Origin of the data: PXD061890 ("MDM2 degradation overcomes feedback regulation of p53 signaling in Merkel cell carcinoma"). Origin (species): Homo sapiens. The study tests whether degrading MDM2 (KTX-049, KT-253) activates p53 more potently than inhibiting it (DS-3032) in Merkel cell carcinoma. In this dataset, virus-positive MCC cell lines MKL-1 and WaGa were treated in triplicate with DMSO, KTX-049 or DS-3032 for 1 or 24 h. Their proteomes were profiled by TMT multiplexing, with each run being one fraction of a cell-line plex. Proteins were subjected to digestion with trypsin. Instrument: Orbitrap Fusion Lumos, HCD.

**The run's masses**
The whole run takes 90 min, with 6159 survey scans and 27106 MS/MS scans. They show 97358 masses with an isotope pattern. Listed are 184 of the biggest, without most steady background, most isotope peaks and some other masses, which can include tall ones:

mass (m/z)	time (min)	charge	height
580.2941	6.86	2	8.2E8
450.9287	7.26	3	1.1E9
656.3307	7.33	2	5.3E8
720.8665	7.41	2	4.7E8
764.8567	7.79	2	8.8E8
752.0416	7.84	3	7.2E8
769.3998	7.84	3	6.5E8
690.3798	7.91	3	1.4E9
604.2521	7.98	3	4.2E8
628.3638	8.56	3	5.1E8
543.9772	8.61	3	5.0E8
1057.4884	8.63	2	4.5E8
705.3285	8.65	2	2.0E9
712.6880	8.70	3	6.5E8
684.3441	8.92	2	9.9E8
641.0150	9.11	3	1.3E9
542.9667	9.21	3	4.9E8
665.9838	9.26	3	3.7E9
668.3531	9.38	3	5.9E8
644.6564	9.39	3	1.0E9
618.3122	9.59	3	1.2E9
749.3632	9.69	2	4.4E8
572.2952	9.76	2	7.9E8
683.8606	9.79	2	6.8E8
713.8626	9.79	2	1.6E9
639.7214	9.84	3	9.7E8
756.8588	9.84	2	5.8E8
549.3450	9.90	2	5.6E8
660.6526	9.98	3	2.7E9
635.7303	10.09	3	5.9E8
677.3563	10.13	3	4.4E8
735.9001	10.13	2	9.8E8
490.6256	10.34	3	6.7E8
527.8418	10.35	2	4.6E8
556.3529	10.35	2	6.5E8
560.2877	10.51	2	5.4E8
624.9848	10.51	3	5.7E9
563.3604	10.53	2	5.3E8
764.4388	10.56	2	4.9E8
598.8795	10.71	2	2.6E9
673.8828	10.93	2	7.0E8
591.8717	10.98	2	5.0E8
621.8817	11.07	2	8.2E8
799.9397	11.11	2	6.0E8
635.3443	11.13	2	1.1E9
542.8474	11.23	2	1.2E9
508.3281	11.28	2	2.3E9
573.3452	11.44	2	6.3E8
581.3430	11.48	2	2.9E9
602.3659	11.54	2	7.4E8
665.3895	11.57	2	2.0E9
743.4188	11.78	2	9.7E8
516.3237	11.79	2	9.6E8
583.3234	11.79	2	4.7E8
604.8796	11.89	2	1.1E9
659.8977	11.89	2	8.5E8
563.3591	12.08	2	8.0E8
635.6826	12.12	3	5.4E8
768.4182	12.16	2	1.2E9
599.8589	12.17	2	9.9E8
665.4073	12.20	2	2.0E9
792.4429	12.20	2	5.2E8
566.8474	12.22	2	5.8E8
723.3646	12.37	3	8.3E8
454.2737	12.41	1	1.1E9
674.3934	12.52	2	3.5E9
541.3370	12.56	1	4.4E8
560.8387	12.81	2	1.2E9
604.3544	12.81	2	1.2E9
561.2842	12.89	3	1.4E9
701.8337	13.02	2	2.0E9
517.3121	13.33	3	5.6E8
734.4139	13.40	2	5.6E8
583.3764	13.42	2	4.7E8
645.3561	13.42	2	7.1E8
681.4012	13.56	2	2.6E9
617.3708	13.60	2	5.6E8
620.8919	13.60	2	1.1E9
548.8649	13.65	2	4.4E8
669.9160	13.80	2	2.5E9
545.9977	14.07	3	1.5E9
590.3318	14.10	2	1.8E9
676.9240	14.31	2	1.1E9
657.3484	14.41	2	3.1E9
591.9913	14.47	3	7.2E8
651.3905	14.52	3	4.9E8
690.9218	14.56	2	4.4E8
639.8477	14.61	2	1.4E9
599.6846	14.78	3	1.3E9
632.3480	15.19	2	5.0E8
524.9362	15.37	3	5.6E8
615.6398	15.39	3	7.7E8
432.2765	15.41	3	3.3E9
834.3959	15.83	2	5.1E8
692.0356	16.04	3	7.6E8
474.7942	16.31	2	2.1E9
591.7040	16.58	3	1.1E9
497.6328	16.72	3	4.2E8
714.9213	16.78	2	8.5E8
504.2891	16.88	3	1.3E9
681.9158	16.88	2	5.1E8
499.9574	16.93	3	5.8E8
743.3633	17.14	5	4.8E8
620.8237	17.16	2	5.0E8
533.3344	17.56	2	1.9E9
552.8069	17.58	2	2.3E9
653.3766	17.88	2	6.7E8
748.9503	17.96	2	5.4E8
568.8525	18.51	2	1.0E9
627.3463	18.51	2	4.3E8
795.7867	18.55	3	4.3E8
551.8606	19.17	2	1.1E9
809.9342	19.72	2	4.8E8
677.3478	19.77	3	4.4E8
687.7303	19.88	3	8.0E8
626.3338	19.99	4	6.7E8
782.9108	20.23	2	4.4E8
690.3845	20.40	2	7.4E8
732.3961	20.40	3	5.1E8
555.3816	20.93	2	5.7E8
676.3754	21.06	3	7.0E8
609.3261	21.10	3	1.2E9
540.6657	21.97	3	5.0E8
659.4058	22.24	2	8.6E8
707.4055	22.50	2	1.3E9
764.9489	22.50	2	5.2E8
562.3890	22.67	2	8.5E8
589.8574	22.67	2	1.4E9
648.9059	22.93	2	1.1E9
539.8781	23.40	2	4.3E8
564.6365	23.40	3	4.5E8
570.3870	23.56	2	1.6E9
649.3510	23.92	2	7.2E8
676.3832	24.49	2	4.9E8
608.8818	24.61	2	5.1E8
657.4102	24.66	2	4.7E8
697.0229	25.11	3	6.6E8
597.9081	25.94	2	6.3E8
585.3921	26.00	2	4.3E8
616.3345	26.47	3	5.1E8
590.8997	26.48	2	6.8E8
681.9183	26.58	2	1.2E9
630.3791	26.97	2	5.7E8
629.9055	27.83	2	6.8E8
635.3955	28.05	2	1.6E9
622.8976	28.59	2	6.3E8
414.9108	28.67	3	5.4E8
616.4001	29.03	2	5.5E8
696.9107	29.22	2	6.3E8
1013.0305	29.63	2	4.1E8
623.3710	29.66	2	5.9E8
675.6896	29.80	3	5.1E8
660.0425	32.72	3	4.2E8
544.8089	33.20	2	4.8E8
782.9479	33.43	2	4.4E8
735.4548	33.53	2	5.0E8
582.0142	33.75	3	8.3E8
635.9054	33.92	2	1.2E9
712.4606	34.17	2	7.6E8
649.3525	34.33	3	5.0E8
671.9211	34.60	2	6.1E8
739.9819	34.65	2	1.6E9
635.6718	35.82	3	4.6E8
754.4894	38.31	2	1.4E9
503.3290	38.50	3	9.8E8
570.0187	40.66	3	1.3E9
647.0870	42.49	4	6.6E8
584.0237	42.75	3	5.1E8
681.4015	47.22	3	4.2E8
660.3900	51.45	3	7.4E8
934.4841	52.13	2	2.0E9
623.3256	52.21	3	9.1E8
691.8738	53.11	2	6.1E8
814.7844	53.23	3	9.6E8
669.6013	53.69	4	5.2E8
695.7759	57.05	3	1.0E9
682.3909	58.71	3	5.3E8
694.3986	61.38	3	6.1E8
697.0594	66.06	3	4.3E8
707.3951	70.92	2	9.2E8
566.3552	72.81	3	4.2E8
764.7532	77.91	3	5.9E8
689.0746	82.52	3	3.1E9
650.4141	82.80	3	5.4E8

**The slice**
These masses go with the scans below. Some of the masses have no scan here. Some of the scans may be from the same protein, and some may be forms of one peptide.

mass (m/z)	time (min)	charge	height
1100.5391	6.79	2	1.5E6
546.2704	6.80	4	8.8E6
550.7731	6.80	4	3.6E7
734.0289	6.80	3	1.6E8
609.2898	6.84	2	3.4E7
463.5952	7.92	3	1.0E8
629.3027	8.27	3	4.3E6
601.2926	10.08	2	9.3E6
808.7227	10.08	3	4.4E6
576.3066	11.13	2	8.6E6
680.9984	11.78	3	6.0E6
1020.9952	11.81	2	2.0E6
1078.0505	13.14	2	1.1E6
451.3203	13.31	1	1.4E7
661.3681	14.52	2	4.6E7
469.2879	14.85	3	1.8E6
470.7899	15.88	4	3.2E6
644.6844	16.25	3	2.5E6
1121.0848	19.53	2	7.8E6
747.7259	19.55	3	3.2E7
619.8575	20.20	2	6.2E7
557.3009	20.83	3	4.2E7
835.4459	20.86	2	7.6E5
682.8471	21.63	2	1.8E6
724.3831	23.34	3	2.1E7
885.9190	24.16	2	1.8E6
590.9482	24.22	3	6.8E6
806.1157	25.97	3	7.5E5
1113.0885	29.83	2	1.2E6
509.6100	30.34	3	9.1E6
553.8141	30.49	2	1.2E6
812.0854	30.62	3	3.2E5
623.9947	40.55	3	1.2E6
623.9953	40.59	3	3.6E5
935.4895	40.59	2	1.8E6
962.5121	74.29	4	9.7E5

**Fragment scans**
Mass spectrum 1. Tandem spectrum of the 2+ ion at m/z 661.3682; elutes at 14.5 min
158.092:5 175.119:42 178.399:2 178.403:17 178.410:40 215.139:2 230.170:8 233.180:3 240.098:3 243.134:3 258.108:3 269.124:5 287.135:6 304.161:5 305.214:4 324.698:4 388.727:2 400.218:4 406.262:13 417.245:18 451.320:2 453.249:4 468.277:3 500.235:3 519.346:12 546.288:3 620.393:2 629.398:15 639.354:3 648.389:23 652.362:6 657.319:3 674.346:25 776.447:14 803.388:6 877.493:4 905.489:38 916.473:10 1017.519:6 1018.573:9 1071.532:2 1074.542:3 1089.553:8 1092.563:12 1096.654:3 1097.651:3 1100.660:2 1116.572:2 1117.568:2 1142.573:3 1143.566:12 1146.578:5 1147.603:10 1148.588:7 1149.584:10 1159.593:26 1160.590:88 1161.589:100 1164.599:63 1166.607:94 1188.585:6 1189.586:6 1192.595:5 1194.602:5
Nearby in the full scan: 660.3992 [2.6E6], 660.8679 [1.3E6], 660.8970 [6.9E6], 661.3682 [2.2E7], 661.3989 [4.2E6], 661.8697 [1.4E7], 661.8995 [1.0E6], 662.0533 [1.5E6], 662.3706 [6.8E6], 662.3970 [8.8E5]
Shortlist:
- (tmtpro)-TLEQEIER (confidence 99%)
Source protein: DnaJ homolog subfamily C member 17 (DNAJC17, Q9NVM6)
Fragment matches: 158.092 is y1-NH3 | 175.119 is y1 | 287.135 is y2-NH3 | 304.161 is y2 | 305.214 is tag ion | 400.218 is y3-NH3 | 406.262 is b1 | 417.245 is y3 | 500.235 is int(LEQE) | 519.346 is b2 | 546.288 is y4 | 620.393 is a3 | 648.389 is b3 | 652.362 is p-H2O++ | 657.319 is y5-NH3 | 674.346 is y5 | 776.447 is b4 | 803.388 is y6 | 877.493 is a5 | 905.489 is b5 | 916.473 is y7 | 1018.573 is b6

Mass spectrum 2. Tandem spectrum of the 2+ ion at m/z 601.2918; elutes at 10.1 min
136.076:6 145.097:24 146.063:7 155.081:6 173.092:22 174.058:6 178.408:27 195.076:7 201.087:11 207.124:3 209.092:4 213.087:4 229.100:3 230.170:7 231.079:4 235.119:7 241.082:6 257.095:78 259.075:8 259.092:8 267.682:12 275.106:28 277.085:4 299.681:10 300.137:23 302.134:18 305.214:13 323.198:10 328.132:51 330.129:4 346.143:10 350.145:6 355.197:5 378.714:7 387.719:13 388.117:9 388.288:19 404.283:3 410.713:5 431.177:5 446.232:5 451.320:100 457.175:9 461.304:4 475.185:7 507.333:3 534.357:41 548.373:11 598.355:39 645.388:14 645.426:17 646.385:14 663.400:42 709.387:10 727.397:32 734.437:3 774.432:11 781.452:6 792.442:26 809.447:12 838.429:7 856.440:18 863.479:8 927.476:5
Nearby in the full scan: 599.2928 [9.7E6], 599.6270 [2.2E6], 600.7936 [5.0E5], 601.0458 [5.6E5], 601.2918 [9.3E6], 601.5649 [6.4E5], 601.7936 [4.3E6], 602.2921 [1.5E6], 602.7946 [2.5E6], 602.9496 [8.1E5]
Shortlist:
- (ac)-MTAEEM(ox)K(tmtpro) (confidence 99%)
Source protein: Peptidyl-prolyl cis-trans isomerase FKBP4 (FKBP4, Q02790)
Fragment matches: 145.097 is int(TA-CO) | 146.063 is a1 | 155.081 is int(TA-H2O) | 173.092 is int(TA) | 174.058 is b1 | 201.087 is int(AE) | 241.082 is int(EE-H2O) | 257.095 is b2-H2O | 259.075 is int(EM(ox)-H2O) | 259.092 is int(EE) | 275.106 is b2 | 277.085 is int(EM(ox)) | 302.134 is int(TAE) | 305.214 is tag ion | 328.132 is b3-H2O | 330.129 is int(AEE) | 346.143 is b3 | 431.177 is int(TAEE) | 451.320 is y1 | 457.175 is b4-H2O | 475.185 is b4 | 534.357 is y2-CH4SO | 598.355 is y2 | 663.400 is y3-CH4SO | 709.387 is y3-H2O | 727.397 is y3 | 792.442 is y4-CH4SO | 838.429 is y4-H2O | 856.440 is y4 | 863.479 is y5-CH4SO | 927.476 is y5

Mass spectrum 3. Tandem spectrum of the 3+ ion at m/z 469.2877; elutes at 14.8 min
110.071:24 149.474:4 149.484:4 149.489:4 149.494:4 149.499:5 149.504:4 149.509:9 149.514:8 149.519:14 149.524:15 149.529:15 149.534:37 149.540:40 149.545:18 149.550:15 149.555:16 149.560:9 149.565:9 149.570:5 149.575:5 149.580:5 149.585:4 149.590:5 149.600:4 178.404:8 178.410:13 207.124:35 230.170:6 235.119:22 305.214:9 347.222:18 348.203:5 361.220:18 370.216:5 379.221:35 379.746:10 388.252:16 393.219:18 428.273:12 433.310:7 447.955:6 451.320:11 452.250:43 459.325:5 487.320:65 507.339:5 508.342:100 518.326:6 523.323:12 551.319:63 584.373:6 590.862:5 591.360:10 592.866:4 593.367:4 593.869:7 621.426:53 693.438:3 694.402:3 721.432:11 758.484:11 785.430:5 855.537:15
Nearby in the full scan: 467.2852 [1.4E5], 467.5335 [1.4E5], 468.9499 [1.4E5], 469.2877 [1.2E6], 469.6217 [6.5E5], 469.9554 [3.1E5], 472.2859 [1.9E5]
Shortlist:
- (tmtpro)-M(ox)VPHIGK(tmtpro) (confidence 99%)
Source protein: Chondroitin sulfate synthase 1 (CHSY1, Q86X52)
Fragment matches: 110.071 is imm. H | 305.214 is tag ion | 348.203 is int(PHI) | 379.746 is y4++ | 393.219 is b4++ | 428.273 is y5++ | 433.310 is y1-H2O | 447.955 is p-CH4SO+++ | 451.320 is y1 | 452.250 is b1 | 487.320 is b2-CH4SO | 508.342 is y2 | 523.323 is a2 | 551.319 is b2 | 584.373 is b3-CH4SO | 621.426 is y3 | 721.432 is b4-CH4SO | 758.484 is y4 | 785.430 is b4 | 855.537 is y5

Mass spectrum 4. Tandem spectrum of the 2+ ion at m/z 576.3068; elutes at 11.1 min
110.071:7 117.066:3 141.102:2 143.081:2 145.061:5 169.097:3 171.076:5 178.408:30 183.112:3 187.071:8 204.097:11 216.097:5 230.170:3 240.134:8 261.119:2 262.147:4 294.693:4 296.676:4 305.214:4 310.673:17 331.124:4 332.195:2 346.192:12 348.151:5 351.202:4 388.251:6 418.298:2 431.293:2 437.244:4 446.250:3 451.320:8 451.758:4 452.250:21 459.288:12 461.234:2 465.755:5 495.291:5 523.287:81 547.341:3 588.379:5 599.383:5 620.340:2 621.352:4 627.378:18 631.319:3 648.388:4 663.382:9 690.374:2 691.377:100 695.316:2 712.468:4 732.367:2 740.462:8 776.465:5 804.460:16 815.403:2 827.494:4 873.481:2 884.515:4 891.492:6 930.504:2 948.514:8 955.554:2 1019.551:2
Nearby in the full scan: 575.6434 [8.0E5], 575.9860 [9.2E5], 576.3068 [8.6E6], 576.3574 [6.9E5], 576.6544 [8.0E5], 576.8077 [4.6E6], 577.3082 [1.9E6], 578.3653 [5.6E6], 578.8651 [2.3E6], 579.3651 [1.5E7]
Shortlist:
- (tmtpro)-M(ox)APALSGAN (confidence 99%)
Source protein: Serine/arginine repetitive matrix protein 2 (SRRM2, Q9UQ35)
Fragment matches: 117.066 is int(SG-CO) | 141.102 is int(AP-CO) | 145.061 is int(SG) | 169.097 is int(AP) | 187.071 is y2-NH3 | 204.097 is y2 | 216.097 is int(SGA) | 240.134 is int(APA) | 261.119 is y3 | 305.214 is tag ion | 331.124 is y4-NH3 | 348.151 is y4 | 452.250 is b1 | 459.288 is b2-CH4SO | 461.234 is y5 | 495.291 is a2 | 523.287 is b2 | 620.340 is b3 | 627.378 is b4-CH4SO | 663.382 is a4 | 691.377 is b4 | 740.462 is b5-CH4SO | 776.465 is a5 | 804.460 is b5 | 827.494 is b6-CH4SO | 873.481 is b6-H2O | 884.515 is b7-CH4SO | 891.492 is b6 | 930.504 is b7-H2O | 948.514 is b7 | 955.554 is b8-CH4SO | 1019.551 is b8

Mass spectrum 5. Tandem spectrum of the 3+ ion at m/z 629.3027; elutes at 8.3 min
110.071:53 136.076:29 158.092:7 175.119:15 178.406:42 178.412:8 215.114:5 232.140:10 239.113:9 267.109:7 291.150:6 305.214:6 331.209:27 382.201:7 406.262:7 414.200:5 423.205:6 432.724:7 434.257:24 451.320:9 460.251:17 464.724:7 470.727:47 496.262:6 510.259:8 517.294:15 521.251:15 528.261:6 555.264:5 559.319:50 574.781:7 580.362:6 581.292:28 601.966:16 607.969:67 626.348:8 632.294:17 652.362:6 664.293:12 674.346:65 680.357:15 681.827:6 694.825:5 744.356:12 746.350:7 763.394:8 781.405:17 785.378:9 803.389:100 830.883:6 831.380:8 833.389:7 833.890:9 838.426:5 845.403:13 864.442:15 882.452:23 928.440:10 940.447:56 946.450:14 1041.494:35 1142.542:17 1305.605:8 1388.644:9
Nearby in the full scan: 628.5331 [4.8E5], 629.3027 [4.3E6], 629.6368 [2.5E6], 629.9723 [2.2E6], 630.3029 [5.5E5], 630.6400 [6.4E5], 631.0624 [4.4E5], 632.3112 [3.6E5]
Shortlist:
- (tmtpro)-EM(ox)YTTHEDVEVGR (confidence 99%)
Source protein: Chondroitin sulfate synthase 1 (CHSY1, Q86X52) (or a close relative)
Fragment matches: 110.071 is imm. H | 136.076 is imm. Y | 158.092 is y1-NH3 | 175.119 is y1 | 215.114 is y2-NH3 | 232.140 is y2 | 239.113 is int(TH) | 267.109 is int(HE) | 305.214 is tag ion | 331.209 is y3 | 406.262 is a1 | 434.257 is b1 | 460.251 is y4 | 470.727 is y8++ | 517.294 is b2-CH4SO | 521.251 is y9++ | 559.319 is y5 | 581.292 is b2 | 607.969 is p-CH4SO+++ | 664.293 is b8++ | 674.346 is y6 | 680.357 is b3-CH4SO | 744.356 is b3 | 781.405 is b4-CH4SO | 785.378 is y7-H2O | 803.389 is y7 | 845.403 is b4 | 882.452 is b5-CH4SO | 928.440 is b5-H2O | 940.447 is y8 | 946.450 is b5 | 1041.494 is y9 | 1142.542 is y10 | 1305.605 is y11 | 1388.644 is y12-CH4SO

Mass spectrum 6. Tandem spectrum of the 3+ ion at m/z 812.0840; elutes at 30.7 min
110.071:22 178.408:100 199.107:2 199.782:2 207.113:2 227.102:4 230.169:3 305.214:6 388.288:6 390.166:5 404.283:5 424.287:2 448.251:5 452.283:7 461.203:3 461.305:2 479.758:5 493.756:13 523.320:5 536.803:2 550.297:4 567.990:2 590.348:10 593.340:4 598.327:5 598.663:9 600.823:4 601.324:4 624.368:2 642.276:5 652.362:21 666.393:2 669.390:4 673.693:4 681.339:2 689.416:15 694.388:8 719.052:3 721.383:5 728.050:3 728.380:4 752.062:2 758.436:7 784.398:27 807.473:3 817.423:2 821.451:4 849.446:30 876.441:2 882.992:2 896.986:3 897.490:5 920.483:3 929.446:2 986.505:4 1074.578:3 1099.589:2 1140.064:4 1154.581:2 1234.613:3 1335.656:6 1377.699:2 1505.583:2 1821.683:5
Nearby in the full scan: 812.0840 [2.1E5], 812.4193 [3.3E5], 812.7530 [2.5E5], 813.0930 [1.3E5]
Shortlist:
- (tmtpro)-VGEVC(cam)HITC(cam)K(tmtpro)PEYAY (confidence 99%)
Source protein: Peptidyl-prolyl cis-trans isomerase FKBP4 (FKBP4, Q02790)
Fragment matches: 110.071 is imm. H | 305.214 is tag ion | 390.166 is int(PEY) | 404.283 is b1 | 461.203 is int(PEYA) | 461.305 is b2 | 493.756 is b6++ | 550.297 is b7++ | 590.348 is b3 | 600.823 is b8++ | 601.324 is b8++ isotope | 642.276 is y5 | 689.416 is b4 | 694.388 is int(TC(cam)K(tmtpro)) | 784.398 is y10-H2O++ | 807.473 is int(ITC(cam)K(tmtpro)) | 821.451 is a5 | 849.446 is b5 | 896.986 is b10++ | 897.490 is b10++ isotope | 986.505 is b6 | 1074.578 is y6 | 1099.589 is b7 | 1234.613 is y7 | 1335.656 is y8

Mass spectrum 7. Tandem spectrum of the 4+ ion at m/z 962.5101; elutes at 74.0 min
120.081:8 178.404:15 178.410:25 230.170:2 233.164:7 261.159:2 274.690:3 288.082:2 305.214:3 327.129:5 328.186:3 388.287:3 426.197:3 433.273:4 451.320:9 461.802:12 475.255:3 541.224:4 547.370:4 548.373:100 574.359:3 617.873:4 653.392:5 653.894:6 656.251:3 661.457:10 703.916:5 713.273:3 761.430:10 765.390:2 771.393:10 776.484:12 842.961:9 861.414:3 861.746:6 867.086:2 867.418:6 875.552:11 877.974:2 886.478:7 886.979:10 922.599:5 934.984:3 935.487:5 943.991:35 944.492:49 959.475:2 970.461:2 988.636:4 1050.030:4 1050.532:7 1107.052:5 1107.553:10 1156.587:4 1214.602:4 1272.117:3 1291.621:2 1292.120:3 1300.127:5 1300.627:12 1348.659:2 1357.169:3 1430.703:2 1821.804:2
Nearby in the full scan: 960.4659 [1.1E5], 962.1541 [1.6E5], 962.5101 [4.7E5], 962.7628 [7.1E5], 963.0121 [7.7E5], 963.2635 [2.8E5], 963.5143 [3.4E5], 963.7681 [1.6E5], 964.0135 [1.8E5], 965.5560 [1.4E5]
Shortlist:
- (tmtpro)-QGK(tmtpro)PQSATDYSDPDNVDDGLFIVDIPK(tmtpro) (confidence 99%)
Source protein: Transport and Golgi organization protein 1 homolog (MIA3, Q5JRA6)
Fragment matches: 120.081 is imm. F | 233.164 is int(LF-CO) | 261.159 is int(LF) | 274.690 is y2++ | 288.082 is int(DDG) | 305.214 is tag ion | 327.129 is int(PDN) | 328.186 is int(IVD) | 426.197 is int(PDNV) | 433.273 is b1 | 451.320 is y1 | 461.802 is b3++ | 475.255 is int(FIVD) | 541.224 is int(PDNVD) | 548.373 is y2 | 574.359 is b5++ | 617.873 is b6++ | 653.392 is b7++ | 653.894 is b7++ isotope | 656.251 is int(PDNVDD) | 661.457 is y3 | 703.916 is b8++ | 761.430 is b9++ | 776.484 is y4 | 842.961 is b10++ | 875.552 is y5 | 886.478 is b11++ | 886.979 is b11++ isotope | 922.599 is b3 | 934.984 is b12-H2O++ | 935.487 is b12-H2O++ isotope | 943.991 is b12++ | 944.492 is b12++ isotope | 988.636 is y6 | 1050.030 is b14++ | 1050.532 is b14++ isotope | 1107.052 is b15++ | 1107.553 is b15++ isotope | 1156.587 is b16++ | 1291.621 is b19-NH3++ | 1292.120 is b19-NH3++ isotope | 1300.127 is b19++ | 1300.627 is b19++ isotope

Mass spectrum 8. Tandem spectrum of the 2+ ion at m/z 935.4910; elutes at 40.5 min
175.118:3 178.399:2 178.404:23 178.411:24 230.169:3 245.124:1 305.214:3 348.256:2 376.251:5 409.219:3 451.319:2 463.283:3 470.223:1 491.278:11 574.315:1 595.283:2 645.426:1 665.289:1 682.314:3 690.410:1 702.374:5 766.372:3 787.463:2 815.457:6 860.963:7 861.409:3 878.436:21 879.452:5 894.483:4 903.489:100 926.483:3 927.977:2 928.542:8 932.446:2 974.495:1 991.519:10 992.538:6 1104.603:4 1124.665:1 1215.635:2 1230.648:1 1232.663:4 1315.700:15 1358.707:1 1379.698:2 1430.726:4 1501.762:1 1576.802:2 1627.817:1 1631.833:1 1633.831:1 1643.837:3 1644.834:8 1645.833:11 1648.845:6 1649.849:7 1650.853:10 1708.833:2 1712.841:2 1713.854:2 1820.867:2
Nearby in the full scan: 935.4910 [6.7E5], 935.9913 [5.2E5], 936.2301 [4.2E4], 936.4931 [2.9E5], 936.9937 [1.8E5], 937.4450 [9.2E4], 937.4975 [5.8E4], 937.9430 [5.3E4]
Shortlist:
- (tmtpro)-ADM(ox)QILPVSGEFSR (confidence 99%)
Source protein: Chondroitin sulfate synthase 1 (CHSY1, Q86X52)
Fragment matches: 175.118 is y1 | 245.124 is y2-NH3 | 305.214 is tag ion | 348.256 is a1 | 376.251 is b1 | 409.219 is y3 | 463.283 is a2 | 470.223 is int(PVSGE) | 491.278 is b2 | 574.315 is b3-CH4SO | 595.283 is y5 | 665.289 is y6-NH3 | 682.314 is y6 | 702.374 is b4-CH4SO | 766.372 is b4 | 815.457 is b5-CH4SO | 861.409 is y8-NH3 | 878.436 is y8 | 879.452 is b5 | 903.489 is p-CH4SO++ | 926.483 is p-H2O++ | 928.542 is b6-CH4SO | 974.495 is y9-NH3 | 991.519 is y9 | 992.538 is b6 | 1104.603 is y10 | 1124.665 is b8-CH4SO | 1215.635 is y11-NH3 | 1232.663 is y11 | 1315.700 is y12-CH4SO | 1379.698 is y12 | 1430.726 is y13-CH4SO

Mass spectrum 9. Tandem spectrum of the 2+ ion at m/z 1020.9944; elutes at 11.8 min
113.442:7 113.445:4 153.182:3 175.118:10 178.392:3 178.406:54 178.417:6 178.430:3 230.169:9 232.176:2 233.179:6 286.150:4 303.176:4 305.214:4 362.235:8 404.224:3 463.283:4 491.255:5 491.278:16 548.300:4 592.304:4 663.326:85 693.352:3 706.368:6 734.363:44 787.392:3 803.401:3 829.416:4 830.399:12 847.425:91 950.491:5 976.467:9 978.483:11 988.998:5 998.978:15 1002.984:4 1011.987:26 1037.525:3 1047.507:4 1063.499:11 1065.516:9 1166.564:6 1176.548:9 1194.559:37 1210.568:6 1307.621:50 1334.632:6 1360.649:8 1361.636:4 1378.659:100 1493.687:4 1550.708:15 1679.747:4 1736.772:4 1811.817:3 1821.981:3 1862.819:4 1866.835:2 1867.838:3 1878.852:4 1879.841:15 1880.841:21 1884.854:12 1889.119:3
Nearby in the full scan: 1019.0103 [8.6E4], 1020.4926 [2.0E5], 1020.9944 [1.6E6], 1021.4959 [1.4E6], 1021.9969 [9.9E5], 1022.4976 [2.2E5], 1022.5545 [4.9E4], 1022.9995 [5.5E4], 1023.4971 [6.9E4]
Shortlist:
- (tmtpro)-GEGDAPFSEPGTTSTQR (confidence 99%)
Source protein: Serine/arginine repetitive matrix protein 2 (SRRM2, Q9UQ35)
Fragment matches: 175.118 is y1 | 286.150 is y2-NH3 | 303.176 is y2 | 305.214 is tag ion | 362.235 is b1 | 404.224 is y3 | 463.283 is a2 | 491.255 is y4 | 491.278 is b2 | 548.300 is b3 | 592.304 is y5 | 663.326 is b4 | 693.352 is y6 | 706.368 is a5 | 734.363 is b5 | 829.416 is y8-H2O | 830.399 is y8-NH3 | 847.425 is y8 | 950.491 is a7 | 976.467 is y9 | 978.483 is b7 | 1011.987 is p-H2O++ | 1037.525 is a8 | 1047.507 is b8-H2O | 1063.499 is y10 | 1065.516 is b8 | 1166.564 is a9 | 1176.548 is b9-H2O | 1194.559 is b9 | 1210.568 is y11 | 1307.621 is y12 | 1360.649 is y13-H2O | 1361.636 is y13-NH3 | 1378.659 is y13 | 1493.687 is y14 | 1679.747 is y16

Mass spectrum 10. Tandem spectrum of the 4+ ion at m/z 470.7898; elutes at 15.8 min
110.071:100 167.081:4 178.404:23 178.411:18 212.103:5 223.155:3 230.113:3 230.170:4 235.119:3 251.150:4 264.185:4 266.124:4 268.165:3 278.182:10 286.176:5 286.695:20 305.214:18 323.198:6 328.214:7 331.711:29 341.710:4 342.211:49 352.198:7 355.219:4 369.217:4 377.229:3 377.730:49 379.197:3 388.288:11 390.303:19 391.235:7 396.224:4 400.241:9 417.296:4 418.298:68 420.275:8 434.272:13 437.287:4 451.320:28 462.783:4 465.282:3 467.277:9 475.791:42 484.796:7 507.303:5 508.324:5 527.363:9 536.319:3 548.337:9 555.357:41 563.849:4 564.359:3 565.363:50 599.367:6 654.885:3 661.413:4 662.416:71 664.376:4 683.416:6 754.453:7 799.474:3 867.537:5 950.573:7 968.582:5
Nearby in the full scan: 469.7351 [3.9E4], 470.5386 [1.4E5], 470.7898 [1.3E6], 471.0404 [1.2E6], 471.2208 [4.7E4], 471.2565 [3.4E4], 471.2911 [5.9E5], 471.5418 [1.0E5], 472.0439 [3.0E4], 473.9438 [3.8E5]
Shortlist:
- (tmtpro)-IHQAITLHPNK(tmtpro) (confidence 99%)
Source protein: Chondroitin sulfate synthase 1 (CHSY1, Q86X52)
Fragment matches: 110.071 is imm. H | 212.103 is int(PN) | 223.155 is int(LH-CO) | 235.119 is int(HP) | 251.150 is int(LH) | 266.124 is int(HQ) | 268.165 is int(AIT-H2O) | 278.182 is b2++ | 286.176 is int(AIT) | 305.214 is tag ion | 323.198 is y3-NH3++ | 331.711 is y3++ | 342.211 is b3++ | 352.198 is int(TLH) | 369.217 is b4-NH3++ | 377.730 is b4++ | 390.303 is a1 | 400.241 is y4++ | 418.298 is b1 | 434.272 is b5++ | 451.320 is y1 | 465.282 is int(ITLH) | 475.791 is b6-H2O++ | 484.796 is b6++ | 507.303 is y6++ | 527.363 is a2 | 548.337 is y2-NH3 | 555.357 is b2 | 563.849 is y7++ | 565.363 is y2 | 599.367 is y8++ | 654.885 is y9-NH3++ | 662.416 is y3 | 683.416 is b3 | 754.453 is b4 | 799.474 is y4 | 867.537 is b5 | 950.573 is b6-H2O | 968.582 is b6

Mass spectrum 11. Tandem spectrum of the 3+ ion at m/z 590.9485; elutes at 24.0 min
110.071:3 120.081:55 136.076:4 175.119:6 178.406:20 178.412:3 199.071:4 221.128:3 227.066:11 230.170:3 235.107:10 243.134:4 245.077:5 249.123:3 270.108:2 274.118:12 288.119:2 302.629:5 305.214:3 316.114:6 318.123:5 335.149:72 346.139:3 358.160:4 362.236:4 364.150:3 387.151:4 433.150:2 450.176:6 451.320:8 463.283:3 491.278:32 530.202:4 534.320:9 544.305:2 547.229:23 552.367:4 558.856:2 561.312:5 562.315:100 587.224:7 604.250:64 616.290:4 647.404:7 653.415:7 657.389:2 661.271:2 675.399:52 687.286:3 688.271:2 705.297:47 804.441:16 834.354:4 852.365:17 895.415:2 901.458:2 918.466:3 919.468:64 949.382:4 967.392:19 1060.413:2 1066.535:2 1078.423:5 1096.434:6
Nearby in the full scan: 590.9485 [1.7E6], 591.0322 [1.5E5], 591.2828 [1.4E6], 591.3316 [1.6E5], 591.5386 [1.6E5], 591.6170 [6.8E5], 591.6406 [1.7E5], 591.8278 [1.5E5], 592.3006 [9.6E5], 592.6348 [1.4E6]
Shortlist:
- (tmtpro)-GEALEDFTGPDC(cam)R (confidence 99%)
Source protein: Transport and Golgi organization protein 1 homolog (MIA3, Q5JRA6)
Fragment matches: 120.081 is imm. F | 175.119 is y1 | 221.128 is int(FT-CO) | 227.066 is int(ED-H2O) | 243.134 is int(LE) | 245.077 is int(ED) | 249.123 is int(FT) | 270.108 is int(GPD) | 274.118 is y4++ | 302.629 is y5++ | 305.214 is tag ion | 318.123 is y2-NH3 | 335.149 is y2 | 346.139 is int(DFT-H2O) | 358.160 is int(LED) | 362.236 is b1 | 364.150 is int(DFT) | 433.150 is y3-NH3 | 450.176 is y3 | 463.283 is a2 | 491.278 is b2 | 530.202 is y4-NH3 | 534.320 is a3 | 544.305 is b3-H2O | 547.229 is y4 | 562.315 is b3 | 587.224 is y5-NH3 | 604.250 is y5 | 647.404 is a4 | 657.389 is b4-H2O | 675.399 is b4 | 687.286 is y6-H2O | 688.271 is y6-NH3 | 705.297 is y6 | 804.441 is b5 | 834.354 is y7-H2O | 852.365 is y7 | 901.458 is b6-H2O | 919.468 is b6 | 949.382 is y8-H2O | 967.392 is y8 | 1066.535 is b7 | 1078.423 is y9-H2O | 1096.434 is y9

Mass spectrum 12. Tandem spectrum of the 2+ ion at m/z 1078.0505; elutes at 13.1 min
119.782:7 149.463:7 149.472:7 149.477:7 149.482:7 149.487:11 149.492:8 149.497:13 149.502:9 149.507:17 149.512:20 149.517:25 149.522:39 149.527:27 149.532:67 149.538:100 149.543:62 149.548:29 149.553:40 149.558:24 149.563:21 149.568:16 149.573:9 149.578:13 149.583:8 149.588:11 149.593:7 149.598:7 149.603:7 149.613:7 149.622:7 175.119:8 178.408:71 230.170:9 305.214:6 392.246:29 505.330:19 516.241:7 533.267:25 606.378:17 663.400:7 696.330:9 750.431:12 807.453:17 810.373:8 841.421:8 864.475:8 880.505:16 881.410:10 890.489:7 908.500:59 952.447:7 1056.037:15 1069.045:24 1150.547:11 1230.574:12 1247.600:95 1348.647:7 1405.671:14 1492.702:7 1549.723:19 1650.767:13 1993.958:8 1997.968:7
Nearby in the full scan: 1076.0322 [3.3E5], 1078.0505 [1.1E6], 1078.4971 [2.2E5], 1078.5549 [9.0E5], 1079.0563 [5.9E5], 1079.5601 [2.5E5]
Shortlist:
- (tmtpro)-SLTGSGTPPTAANYPSSSR (confidence 99%)
Source protein: Serine/arginine repetitive matrix protein 2 (SRRM2, Q9UQ35)
Fragment matches: 175.119 is y1 | 305.214 is tag ion | 392.246 is b1 | 505.330 is b2 | 516.241 is y5-NH3 | 533.267 is y5 | 606.378 is b3 | 663.400 is b4 | 696.330 is y6 | 750.431 is b5 | 807.453 is b6 | 810.373 is y7 | 880.505 is a7 | 881.410 is y8 | 890.489 is b7-H2O | 908.500 is b7 | 952.447 is y9 | 1069.045 is p-H2O++ | 1150.547 is y11 | 1230.574 is y12-NH3 | 1247.600 is y12 | 1348.647 is y13 | 1405.671 is y14 | 1492.702 is y15 | 1549.723 is y16 | 1650.767 is y17

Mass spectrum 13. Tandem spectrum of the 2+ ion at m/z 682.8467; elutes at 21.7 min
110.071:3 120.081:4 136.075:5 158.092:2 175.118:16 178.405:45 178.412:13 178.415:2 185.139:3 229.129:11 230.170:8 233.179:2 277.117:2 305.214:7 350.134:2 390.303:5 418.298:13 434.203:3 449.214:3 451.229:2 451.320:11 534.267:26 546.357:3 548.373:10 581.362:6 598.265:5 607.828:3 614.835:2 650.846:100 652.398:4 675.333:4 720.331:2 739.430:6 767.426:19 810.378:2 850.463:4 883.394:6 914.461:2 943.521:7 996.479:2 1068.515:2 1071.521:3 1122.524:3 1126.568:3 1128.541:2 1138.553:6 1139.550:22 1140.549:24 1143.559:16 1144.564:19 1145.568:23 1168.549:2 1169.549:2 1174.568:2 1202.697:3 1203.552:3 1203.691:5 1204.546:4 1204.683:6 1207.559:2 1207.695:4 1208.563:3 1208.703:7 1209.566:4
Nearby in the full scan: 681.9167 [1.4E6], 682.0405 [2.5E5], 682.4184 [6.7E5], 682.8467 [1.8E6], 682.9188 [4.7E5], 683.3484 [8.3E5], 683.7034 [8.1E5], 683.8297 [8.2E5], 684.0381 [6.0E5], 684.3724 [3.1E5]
Shortlist:
- (tmtpro)-LYAN(deam)M(ox)FER (confidence 99%)
Source protein: Peptidyl-prolyl cis-trans isomerase FKBP4 (FKBP4, Q02790)
Fragment matches: 120.081 is imm. F | 136.075 is imm. Y | 158.092 is y1-NH3 | 175.118 is y1 | 305.214 is tag ion | 390.303 is a1 | 418.298 is b1 | 434.203 is y3-NH3 | 451.229 is y3 | 534.267 is y4-CH4SO | 581.362 is b2 | 598.265 is y4 | 650.846 is p-CH4SO++ | 652.398 is b3 | 720.331 is y6-CH4SO | 739.430 is a4 | 767.426 is b4 | 850.463 is b5-CH4SO | 883.394 is y7-CH4SO | 914.461 is b5 | 1126.568 is b7-CH4SO

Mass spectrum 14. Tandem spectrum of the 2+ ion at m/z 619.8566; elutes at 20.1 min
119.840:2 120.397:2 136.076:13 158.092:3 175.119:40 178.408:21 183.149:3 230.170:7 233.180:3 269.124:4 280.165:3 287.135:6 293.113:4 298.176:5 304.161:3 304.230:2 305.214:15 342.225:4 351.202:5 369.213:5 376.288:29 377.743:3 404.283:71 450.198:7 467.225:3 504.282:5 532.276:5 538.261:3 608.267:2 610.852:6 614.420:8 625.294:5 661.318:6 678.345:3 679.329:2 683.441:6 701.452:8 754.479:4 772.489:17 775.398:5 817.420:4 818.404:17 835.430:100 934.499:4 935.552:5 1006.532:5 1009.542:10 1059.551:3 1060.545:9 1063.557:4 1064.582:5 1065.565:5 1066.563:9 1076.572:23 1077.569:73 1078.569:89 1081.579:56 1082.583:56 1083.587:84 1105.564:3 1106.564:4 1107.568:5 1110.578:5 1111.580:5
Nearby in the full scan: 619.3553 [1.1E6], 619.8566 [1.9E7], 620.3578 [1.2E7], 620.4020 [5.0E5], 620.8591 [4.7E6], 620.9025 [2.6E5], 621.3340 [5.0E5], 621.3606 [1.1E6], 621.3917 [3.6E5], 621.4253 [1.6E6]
Shortlist:
- (tmtpro)-VPLSAYER (confidence 99%)
Source protein: Serine/arginine repetitive matrix protein 2 (SRRM2, Q9UQ35)
Fragment matches: 136.076 is imm. Y | 158.092 is y1-NH3 | 175.119 is y1 | 280.165 is int(PLS-H2O) | 287.135 is y2-NH3 | 298.176 is int(PLS) | 304.161 is y2 | 305.214 is tag ion | 369.213 is int(PLSA) | 376.288 is a1 | 404.283 is b1 | 450.198 is y3-NH3 | 467.225 is y3 | 532.276 is int(PLSAY) | 538.261 is y4 | 608.267 is y5-NH3 | 610.852 is p-H2O++ | 614.420 is b3 | 625.294 is y5 | 661.318 is int(PLSAYE) | 683.441 is b4-H2O | 701.452 is b4 | 754.479 is b5-H2O | 772.489 is b5 | 817.420 is y7-H2O | 818.404 is y7-NH3 | 835.430 is y7 | 935.552 is b6

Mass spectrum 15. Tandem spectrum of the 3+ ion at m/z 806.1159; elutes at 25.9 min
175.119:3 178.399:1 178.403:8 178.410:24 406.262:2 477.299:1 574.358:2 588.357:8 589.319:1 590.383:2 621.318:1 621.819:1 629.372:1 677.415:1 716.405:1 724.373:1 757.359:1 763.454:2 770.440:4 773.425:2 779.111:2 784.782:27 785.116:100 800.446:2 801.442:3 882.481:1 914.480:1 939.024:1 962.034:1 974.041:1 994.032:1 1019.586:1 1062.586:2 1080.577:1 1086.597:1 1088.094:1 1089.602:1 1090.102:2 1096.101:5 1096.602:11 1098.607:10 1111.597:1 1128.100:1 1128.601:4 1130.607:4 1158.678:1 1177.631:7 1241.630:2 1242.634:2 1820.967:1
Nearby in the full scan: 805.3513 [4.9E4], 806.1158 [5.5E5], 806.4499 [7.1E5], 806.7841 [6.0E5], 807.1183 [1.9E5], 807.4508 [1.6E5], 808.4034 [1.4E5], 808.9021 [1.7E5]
Shortlist:
- (tmtpro)-TAISLGTARPPPSM(ox)SAAGLAAR (confidence 75%)
- (tmtpro)-TAISLGTARP(ox)PPSMSAAGLAAR (confidence 10%)
Too few site-determining ions to place the modification firmly.
Source protein: Serine/arginine repetitive matrix protein 2 (SRRM2, Q9UQ35)
Fragment matches (first sequence): 175.119 is y1 | 406.262 is b1 | 477.299 is b2 | 588.357 is b9++ | 589.319 is y13-CH4SO++ | 590.383 is b3 | 621.318 is y13++ | 621.819 is y13++ isotope | 629.372 is y7 | 677.415 is b4 | 716.405 is y8 | 784.782 is p-CH4SO+++ | 800.446 is p-NH3+++ | 994.032 is b18++ | 1080.577 is y12-CH4SO | 1158.678 is b9-NH3 | 1177.631 is y13-CH4SO | 1241.630 is y13 | 1242.634 is y13 isotope

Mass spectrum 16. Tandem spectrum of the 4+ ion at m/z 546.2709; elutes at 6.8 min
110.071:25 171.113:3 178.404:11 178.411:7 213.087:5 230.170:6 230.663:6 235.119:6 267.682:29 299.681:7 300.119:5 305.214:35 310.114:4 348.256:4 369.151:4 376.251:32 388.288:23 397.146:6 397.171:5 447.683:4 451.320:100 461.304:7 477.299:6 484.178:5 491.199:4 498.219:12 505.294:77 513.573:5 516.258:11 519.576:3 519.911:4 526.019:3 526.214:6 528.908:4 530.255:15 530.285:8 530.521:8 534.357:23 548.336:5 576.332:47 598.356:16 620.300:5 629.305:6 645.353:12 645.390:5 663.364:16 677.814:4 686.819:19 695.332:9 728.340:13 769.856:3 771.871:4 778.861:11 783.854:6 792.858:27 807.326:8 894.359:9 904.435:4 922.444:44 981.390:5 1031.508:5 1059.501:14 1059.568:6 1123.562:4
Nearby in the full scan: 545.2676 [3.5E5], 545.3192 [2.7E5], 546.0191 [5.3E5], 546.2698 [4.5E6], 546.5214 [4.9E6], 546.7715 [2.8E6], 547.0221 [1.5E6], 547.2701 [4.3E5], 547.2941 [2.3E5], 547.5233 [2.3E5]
Shortlist:
- (tmtpro)-AEASSGDHPTDT(-h2o)EM(ox)K(tmtpro) (confidence 40%)
- (tmtpro)-AEASSGDHPT(-h2o)DTEM(ox)K(tmtpro) (confidence 30%)
- (tmtpro)-AEASSGDHPTD(-h2o)TEM(ox)K(tmtpro) (confidence 15%)
Too few site-determining ions to place the modification firmly.
Source protein: Peptidyl-prolyl cis-trans isomerase FKBP4 (FKBP4, Q02790)
Fragment matches (first sequence): 110.071 is imm. H | 213.087 is int(T(-h2o)E) | 235.119 is int(HP) | 267.682 is y2-CH4SO++ | 299.681 is y2++ | 300.119 is int(TDT(-h2o)) | 305.214 is tag ion | 310.114 is int(GDH) | 348.256 is a1 | 376.251 is b1 | 397.146 is int(SGDH) | 397.171 is int(PTDT(-h2o)) | 451.320 is y1 | 477.299 is a2 | 505.294 is b2 | 526.214 is int(PTDT(-h2o)E) | 530.255 is b8++ | 534.357 is y2-CH4SO | 548.336 is a3 | 576.332 is b3 | 598.356 is y2 | 620.300 is b10-H2O++ | 629.305 is b10++ | 645.353 is b4-H2O | 663.364 is b4 | 677.814 is b11-H2O++ | 686.819 is b11++ | 728.340 is b12++ | 783.854 is b13-H2O++ | 792.858 is b13++ | 904.435 is b7-H2O | 922.444 is b7 | 1031.508 is a8 | 1059.501 is b8 | 1059.568 is y7-CH4SO | 1123.562 is y7

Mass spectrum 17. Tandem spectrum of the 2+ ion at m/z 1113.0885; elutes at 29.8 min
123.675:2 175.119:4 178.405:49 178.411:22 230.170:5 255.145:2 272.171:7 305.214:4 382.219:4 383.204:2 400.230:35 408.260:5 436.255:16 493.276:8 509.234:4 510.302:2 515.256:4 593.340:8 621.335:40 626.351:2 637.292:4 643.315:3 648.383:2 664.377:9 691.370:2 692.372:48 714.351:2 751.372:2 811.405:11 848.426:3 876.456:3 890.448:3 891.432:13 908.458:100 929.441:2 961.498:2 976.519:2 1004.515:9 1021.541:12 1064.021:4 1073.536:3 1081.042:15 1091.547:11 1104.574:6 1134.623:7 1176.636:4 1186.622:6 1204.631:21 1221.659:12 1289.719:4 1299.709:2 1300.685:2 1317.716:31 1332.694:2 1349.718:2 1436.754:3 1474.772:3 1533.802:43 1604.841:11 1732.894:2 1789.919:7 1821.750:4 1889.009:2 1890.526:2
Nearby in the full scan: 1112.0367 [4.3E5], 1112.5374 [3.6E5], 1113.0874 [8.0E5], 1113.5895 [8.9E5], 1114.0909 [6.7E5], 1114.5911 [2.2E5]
Shortlist:
- (tmtpro)-MGQAPSQSLLPPAQDQPR (confidence 99%)
Source protein: Serine/arginine repetitive matrix protein 2 (SRRM2, Q9UQ35)
Fragment matches: 175.119 is y1 | 255.145 is y2-NH3 | 272.171 is y2 | 305.214 is tag ion | 382.219 is y3-H2O | 383.204 is y3-NH3 | 400.230 is y3 | 408.260 is a1 | 436.255 is b1 | 493.276 is b2 | 509.234 is int(PPAQD) | 515.256 is y4 | 593.340 is a3 | 621.335 is b3 | 626.351 is int(PSQSLL) | 637.292 is int(PPAQDQ) | 643.315 is y5 | 664.377 is a4 | 692.372 is b4 | 714.351 is y6 | 811.405 is y7 | 876.456 is b6 | 890.448 is y8-H2O | 891.432 is y8-NH3 | 908.458 is y8 | 976.519 is a7 | 1004.515 is b7 | 1021.541 is y9 | 1073.536 is b8-H2O | 1091.547 is b8 | 1104.574 is p-NH3++ | 1134.623 is y10 | 1176.636 is a9 | 1186.622 is b9-H2O | 1204.631 is b9 | 1221.659 is y11 | 1289.719 is a10 | 1299.709 is b10-H2O | 1300.685 is b10-NH3 | 1317.716 is b10 | 1332.694 is y12-NH3 | 1349.718 is y12 | 1436.754 is y13 | 1533.802 is y14 | 1604.841 is y15 | 1732.894 is y16 | 1789.919 is y17

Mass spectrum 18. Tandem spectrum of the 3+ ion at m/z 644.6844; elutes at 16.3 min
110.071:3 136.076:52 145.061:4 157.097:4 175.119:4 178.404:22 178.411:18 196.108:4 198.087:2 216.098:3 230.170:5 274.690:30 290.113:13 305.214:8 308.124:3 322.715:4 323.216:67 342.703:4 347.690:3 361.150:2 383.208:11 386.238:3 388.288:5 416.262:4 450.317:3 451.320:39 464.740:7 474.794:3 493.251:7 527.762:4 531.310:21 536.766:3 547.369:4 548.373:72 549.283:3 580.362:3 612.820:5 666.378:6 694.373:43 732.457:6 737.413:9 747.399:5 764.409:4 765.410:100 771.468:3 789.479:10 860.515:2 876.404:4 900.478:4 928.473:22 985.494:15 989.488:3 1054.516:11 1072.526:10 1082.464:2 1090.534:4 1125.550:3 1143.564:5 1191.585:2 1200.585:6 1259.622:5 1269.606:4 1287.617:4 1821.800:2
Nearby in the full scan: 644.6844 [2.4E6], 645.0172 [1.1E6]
Shortlist:
- (tmtpro)-PEYAYGSAGSPPK(tmtpro) (confidence 99%)
Source protein: Peptidyl-prolyl cis-trans isomerase FKBP4 (FKBP4, Q02790)
Fragment matches: 136.076 is imm. Y | 145.061 is int(GS) | 198.087 is int(GSA-H2O) | 216.098 is int(GSA) | 274.690 is y2++ | 290.113 is int(YGS-H2O) | 305.214 is tag ion | 308.124 is int(YGS) | 323.216 is y3++ | 386.238 is y5-H2O++ | 451.320 is y1 | 531.310 is b2 | 548.373 is y2 | 666.378 is a3 | 694.373 is b3 | 732.457 is y4 | 737.413 is a4 | 747.399 is b4-H2O | 765.410 is b4 | 771.468 is y5-H2O | 789.479 is y5 | 860.515 is y6 | 900.478 is a5 | 928.473 is b5 | 985.494 is b6 | 1054.516 is b7-H2O | 1072.526 is b7 | 1125.550 is b8-H2O | 1143.564 is b8 | 1200.585 is b9 | 1259.622 is a10 | 1269.606 is b10-H2O | 1287.617 is b10

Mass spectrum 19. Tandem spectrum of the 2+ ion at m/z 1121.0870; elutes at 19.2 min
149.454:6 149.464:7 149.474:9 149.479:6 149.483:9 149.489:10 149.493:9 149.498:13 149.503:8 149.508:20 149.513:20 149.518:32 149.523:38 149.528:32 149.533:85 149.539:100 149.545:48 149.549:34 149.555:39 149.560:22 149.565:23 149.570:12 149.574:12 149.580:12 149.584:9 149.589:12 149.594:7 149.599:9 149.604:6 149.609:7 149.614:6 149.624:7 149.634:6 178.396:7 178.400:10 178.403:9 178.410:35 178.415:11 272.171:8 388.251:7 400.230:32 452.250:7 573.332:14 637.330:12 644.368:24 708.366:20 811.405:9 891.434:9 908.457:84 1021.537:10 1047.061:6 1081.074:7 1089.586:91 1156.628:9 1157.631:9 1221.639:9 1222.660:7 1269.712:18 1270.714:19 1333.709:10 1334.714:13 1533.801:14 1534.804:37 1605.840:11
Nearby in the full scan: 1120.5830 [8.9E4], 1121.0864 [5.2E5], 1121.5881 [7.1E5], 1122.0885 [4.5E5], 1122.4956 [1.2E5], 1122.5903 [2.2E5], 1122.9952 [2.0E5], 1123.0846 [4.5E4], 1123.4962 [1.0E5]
Compared with scan 17, this peptide measures about 16.00 Da heavier. Shared peaks include scan 17's y2, y3, y7, y8, y9 and y14. Moved by the same mass: scan 17's b1 to 452.250, b3 to 637.330, b4 to 708.366, b10 to 1333.709.
Shortlist:
- (tmtpro)-M(ox)GQAPSQSLLPPAQDQPR (confidence 99%)
Source protein: Serine/arginine repetitive matrix protein 2 (SRRM2, Q9UQ35)
Fragment matches: 272.171 is y2 | 400.230 is y3 | 452.250 is b1 | 573.332 is b3-CH4SO | 637.330 is b3 | 644.368 is b4-CH4SO | 708.366 is b4 | 811.405 is y7 | 891.434 is y8-NH3 | 908.457 is y8 | 1021.537 is y9 | 1156.628 is b9-CH4SO | 1157.631 is b9-CH4SO isotope | 1269.712 is b10-CH4SO | 1270.714 is b10-CH4SO isotope | 1333.709 is b10 | 1334.714 is b10 isotope | 1533.801 is y14

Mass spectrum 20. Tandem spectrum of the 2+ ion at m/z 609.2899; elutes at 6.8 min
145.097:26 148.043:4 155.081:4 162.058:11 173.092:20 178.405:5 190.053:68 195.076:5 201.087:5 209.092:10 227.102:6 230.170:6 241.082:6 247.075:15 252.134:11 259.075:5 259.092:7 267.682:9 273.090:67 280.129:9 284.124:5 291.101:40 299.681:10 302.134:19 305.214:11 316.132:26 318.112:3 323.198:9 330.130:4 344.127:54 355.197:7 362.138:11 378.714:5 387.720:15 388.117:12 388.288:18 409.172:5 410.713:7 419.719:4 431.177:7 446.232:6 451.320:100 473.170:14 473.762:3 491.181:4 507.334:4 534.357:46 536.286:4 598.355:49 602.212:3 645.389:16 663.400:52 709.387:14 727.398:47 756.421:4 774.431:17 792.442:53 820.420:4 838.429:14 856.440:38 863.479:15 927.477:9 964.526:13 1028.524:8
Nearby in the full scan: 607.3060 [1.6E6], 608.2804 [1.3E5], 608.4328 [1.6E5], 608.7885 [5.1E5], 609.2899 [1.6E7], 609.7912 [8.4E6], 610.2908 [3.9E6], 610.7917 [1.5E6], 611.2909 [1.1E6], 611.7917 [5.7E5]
Relative to scan 2, this peptide measures about 16.00 Da heavier. The peaks in common include that scan's y1, y2, y3, y4 and y5. Shifted by that mass: scan 2's b1 to 190.053, b2 to 291.101, b3 to 362.138, b4 to 491.181.
Shortlist:
- (ac)-M(ox)TAEEM(ox)K(tmtpro) (confidence 99%)
Source protein: Peptidyl-prolyl cis-trans isomerase FKBP4 (FKBP4, Q02790)
Fragment matches: 145.097 is int(TA-CO) | 155.081 is int(TA-H2O) | 162.058 is a1 | 173.092 is int(TA) | 190.053 is b1 | 201.087 is int(AE) | 227.102 is b2-CH4SO | 241.082 is int(EE-H2O) | 259.092 is int(EE) | 273.090 is b2-H2O | 284.124 is int(TAE-H2O) | 291.101 is b2 | 302.134 is int(TAE) | 305.214 is tag ion | 330.130 is int(AEE) | 344.127 is b3-H2O | 362.138 is b3 | 419.719 is y4-H2O++ | 431.177 is int(TAEE) | 451.320 is y1 | 473.170 is b4-H2O | 491.181 is b4 | 534.357 is y2-CH4SO | 598.355 is y2 | 602.212 is b5-H2O | 663.400 is y3-CH4SO | 709.387 is y3-H2O | 727.398 is y3 | 792.442 is y4-CH4SO | 838.429 is y4-H2O | 856.440 is y4 | 863.479 is y5-CH4SO | 927.477 is y5 | 964.526 is y6-CH4SO | 1028.524 is y6

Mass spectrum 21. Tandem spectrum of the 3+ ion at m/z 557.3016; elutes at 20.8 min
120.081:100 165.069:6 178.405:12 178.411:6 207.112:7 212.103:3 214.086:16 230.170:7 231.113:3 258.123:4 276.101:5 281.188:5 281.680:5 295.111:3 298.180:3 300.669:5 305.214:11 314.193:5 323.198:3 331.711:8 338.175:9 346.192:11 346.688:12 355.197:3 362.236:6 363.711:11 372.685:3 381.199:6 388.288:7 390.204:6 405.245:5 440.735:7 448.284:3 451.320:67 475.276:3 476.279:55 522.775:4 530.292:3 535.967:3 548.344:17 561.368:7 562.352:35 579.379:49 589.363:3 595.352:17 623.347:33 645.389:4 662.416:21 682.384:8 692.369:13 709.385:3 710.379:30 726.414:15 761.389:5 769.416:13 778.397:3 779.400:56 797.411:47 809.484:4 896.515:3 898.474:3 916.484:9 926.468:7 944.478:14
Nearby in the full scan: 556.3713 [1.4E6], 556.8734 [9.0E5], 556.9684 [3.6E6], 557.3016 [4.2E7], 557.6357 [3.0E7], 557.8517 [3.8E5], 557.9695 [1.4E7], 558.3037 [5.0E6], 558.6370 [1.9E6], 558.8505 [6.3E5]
Shortlist:
- (tmtpro)-GNFSSFM(ox)QK(tmtpro) (confidence 99%)
Source protein: Glutamine--fructose-6-phosphate aminotransferase [isomerizing] 1 (GFPT1, Q06210)
Fragment matches: 120.081 is imm. F | 276.101 is int(M(ox)Q) | 281.680 is y2-NH3++ | 295.111 is int(FM(ox)) | 305.214 is tag ion | 331.711 is y3-CH4SO++ | 355.197 is y3-NH3++ | 362.236 is b1 | 363.711 is y3++ | 448.284 is a2 | 451.320 is y1 | 476.279 is b2 | 535.967 is p-CH4SO+++ | 561.368 is y2-H2O | 562.352 is y2-NH3 | 579.379 is y2 | 595.352 is a3 | 623.347 is b3 | 662.416 is y3-CH4SO | 682.384 is a4 | 692.369 is b4-H2O | 709.385 is y3-NH3 | 710.379 is b4 | 726.414 is y3 | 769.416 is a5 | 779.400 is b5-H2O | 797.411 is b5 | 809.484 is y4-CH4SO | 896.515 is y5-CH4SO | 916.484 is a6 | 926.468 is b6-H2O | 944.478 is b6

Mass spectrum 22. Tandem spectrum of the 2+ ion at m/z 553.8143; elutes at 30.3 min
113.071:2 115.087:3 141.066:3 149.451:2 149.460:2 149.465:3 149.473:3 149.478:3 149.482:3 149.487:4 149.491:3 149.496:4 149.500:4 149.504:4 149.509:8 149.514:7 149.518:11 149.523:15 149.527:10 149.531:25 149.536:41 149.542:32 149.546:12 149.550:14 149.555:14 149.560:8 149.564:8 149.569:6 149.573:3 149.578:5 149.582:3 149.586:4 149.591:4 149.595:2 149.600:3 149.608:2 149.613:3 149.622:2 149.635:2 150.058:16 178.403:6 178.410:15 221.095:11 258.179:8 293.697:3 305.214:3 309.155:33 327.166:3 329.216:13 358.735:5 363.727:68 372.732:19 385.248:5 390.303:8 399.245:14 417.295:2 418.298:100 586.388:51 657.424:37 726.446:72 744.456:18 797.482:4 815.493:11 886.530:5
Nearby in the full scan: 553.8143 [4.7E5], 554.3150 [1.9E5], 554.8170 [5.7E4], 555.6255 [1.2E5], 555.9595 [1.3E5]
Shortlist:
- (tmtpro)-IPAASAAAM (confidence 99%)
Source protein: Serine/arginine repetitive matrix protein 2 (SRRM2, Q9UQ35)
Fragment matches: 150.058 is y1 | 221.095 is y2 | 305.214 is tag ion | 327.166 is int(PAAS) | 390.303 is a1 | 418.298 is b1 | 586.388 is b3 | 657.424 is b4 | 726.446 is b5-H2O | 744.456 is b5 | 797.482 is b6-H2O | 815.493 is b6 | 886.530 is b7

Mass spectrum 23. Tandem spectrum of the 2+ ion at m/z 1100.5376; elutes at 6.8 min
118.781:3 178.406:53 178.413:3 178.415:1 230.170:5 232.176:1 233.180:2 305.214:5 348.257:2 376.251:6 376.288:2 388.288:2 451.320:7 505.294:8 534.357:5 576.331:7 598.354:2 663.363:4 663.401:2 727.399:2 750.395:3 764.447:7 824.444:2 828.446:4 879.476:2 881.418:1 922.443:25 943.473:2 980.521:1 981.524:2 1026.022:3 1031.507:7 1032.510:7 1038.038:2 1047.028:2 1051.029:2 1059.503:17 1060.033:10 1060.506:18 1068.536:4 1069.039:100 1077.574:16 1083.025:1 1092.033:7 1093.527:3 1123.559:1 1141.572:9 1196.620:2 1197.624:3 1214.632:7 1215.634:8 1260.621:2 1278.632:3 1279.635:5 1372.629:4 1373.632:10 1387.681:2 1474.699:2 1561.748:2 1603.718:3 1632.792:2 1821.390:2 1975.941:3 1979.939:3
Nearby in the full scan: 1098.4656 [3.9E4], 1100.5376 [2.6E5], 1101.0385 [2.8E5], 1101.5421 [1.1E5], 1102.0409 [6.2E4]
Shortlist:
- (tmtpro)-AEASSGDHPTDTEM(ox)K(tmtpro) (confidence 99%)
Source protein: Peptidyl-prolyl cis-trans isomerase FKBP4 (FKBP4, Q02790)
Fragment matches: 305.214 is tag ion | 348.257 is a1 | 376.251 is b1 | 451.320 is y1 | 505.294 is b2 | 534.357 is y2-CH4SO | 576.331 is b3 | 598.354 is y2 | 663.363 is b4 | 663.401 is y3-CH4SO | 727.399 is y3 | 750.395 is b5 | 764.447 is y4-CH4SO | 828.446 is y4 | 879.476 is y5-CH4SO | 922.443 is b7 | 943.473 is y5 | 980.521 is y6-CH4SO | 981.524 is y6-CH4SO isotope | 1031.507 is a8 | 1032.510 is a8 isotope | 1059.503 is b8 | 1060.506 is b8 isotope | 1068.536 is p-CH4SO++ | 1077.574 is y7-CH4SO | 1092.033 is p-NH3++ | 1123.559 is y7-H2O | 1141.572 is y7 | 1214.632 is y8-CH4SO | 1215.634 is y8-CH4SO isotope | 1260.621 is y8-H2O | 1278.632 is y8 | 1372.629 is b11

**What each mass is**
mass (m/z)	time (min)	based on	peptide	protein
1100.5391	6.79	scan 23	(tmtpro)-AEASSGDHPTDTEM(ox)K(tmtpro)	FKBP4
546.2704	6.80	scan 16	(tmtpro)-AEASSGDHPTDT(-h2o)EM(ox)K(tmtpro) (site uncertain)	FKBP4
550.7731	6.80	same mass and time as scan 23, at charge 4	(tmtpro)-AEASSGDHPTDTEM(ox)K(tmtpro)	FKBP4
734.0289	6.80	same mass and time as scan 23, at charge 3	(tmtpro)-AEASSGDHPTDTEM(ox)K(tmtpro)	FKBP4
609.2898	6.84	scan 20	(ac)-M(ox)TAEEM(ox)K(tmtpro)	FKBP4
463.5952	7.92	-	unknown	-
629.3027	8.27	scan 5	(tmtpro)-EM(ox)YTTHEDVEVGR	CHSY1 (or a close relative)
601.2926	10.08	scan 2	(ac)-MTAEEM(ox)K(tmtpro)	FKBP4
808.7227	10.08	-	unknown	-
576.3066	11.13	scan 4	(tmtpro)-M(ox)APALSGAN	SRRM2
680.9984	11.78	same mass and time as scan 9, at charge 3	(tmtpro)-GEGDAPFSEPGTTSTQR	SRRM2
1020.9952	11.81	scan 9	(tmtpro)-GEGDAPFSEPGTTSTQR	SRRM2
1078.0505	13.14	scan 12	(tmtpro)-SLTGSGTPPTAANYPSSSR	SRRM2
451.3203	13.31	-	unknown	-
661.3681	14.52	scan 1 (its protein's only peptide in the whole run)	(tmtpro)-TLEQEIER	DNAJC17 (rests on one peptide)
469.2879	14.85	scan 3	(tmtpro)-M(ox)VPHIGK(tmtpro)	CHSY1
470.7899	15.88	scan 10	(tmtpro)-IHQAITLHPNK(tmtpro)	CHSY1
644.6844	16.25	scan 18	(tmtpro)-PEYAYGSAGSPPK(tmtpro)	FKBP4
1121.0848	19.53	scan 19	(tmtpro)-M(ox)GQAPSQSLLPPAQDQPR	SRRM2
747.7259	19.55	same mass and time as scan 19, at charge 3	(tmtpro)-M(ox)GQAPSQSLLPPAQDQPR	SRRM2
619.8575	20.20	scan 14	(tmtpro)-VPLSAYER	SRRM2
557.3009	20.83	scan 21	(tmtpro)-GNFSSFM(ox)QK(tmtpro)	GFPT1
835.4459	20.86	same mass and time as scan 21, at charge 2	(tmtpro)-GNFSSFM(ox)QK(tmtpro)	GFPT1
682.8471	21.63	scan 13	(tmtpro)-LYAN(deam)M(ox)FER	FKBP4
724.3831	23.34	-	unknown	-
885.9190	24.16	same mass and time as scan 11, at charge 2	(tmtpro)-GEALEDFTGPDC(cam)R	MIA3
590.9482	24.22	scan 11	(tmtpro)-GEALEDFTGPDC(cam)R	MIA3
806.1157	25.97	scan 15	(tmtpro)-TAISLGTARPPPSM(ox)SAAGLAAR (site uncertain)	SRRM2
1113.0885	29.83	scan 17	(tmtpro)-MGQAPSQSLLPPAQDQPR	SRRM2
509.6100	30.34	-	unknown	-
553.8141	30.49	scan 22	(tmtpro)-IPAASAAAM	SRRM2
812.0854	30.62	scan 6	(tmtpro)-VGEVC(cam)HITC(cam)K(tmtpro)PEYAY	FKBP4
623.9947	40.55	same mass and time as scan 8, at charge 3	(tmtpro)-ADM(ox)QILPVSGEFSR	CHSY1
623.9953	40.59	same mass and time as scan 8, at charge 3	(tmtpro)-ADM(ox)QILPVSGEFSR	CHSY1
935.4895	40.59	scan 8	(tmtpro)-ADM(ox)QILPVSGEFSR	CHSY1
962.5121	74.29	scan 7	(tmtpro)-QGK(tmtpro)PQSATDYSDPDNVDDGLFIVDIPK(tmtpro)	MIA3

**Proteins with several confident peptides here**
- Scans 2, 6, 13, 16, 18, 20 and 23: 5 peptides of Peptidyl-prolyl cis-trans isomerase FKBP4 (FKBP4, Q02790). These scans cover residues 1-7, 99-121, 410-417 and 427-441 of its 459 residues.
- Scans 3, 5, 8 and 10: 4 peptides of Chondroitin sulfate synthase 1 (CHSY1, Q86X52). These scans cover residues 235-241, 245-257, 297-307 and 597-610 of its 802 residues. 1 of the peptides could also come from a close relative.
- Scans 4, 9, 12, 14, 15, 17, 19 and 22: 7 peptides of Serine/arginine repetitive matrix protein 2 (SRRM2, Q9UQ35). These scans cover residues 304-320, 2186-2207, 2232-2240, 2310-2328, 2371-2379, 2385-2392 and 2431-2448 of its 2752 residues.
- Scans 7 and 11: 2 peptides of Transport and Golgi organization protein 1 homolog (MIA3, Q5JRA6). These scans cover residues 50-62 and 425-451 of its 1907 residues.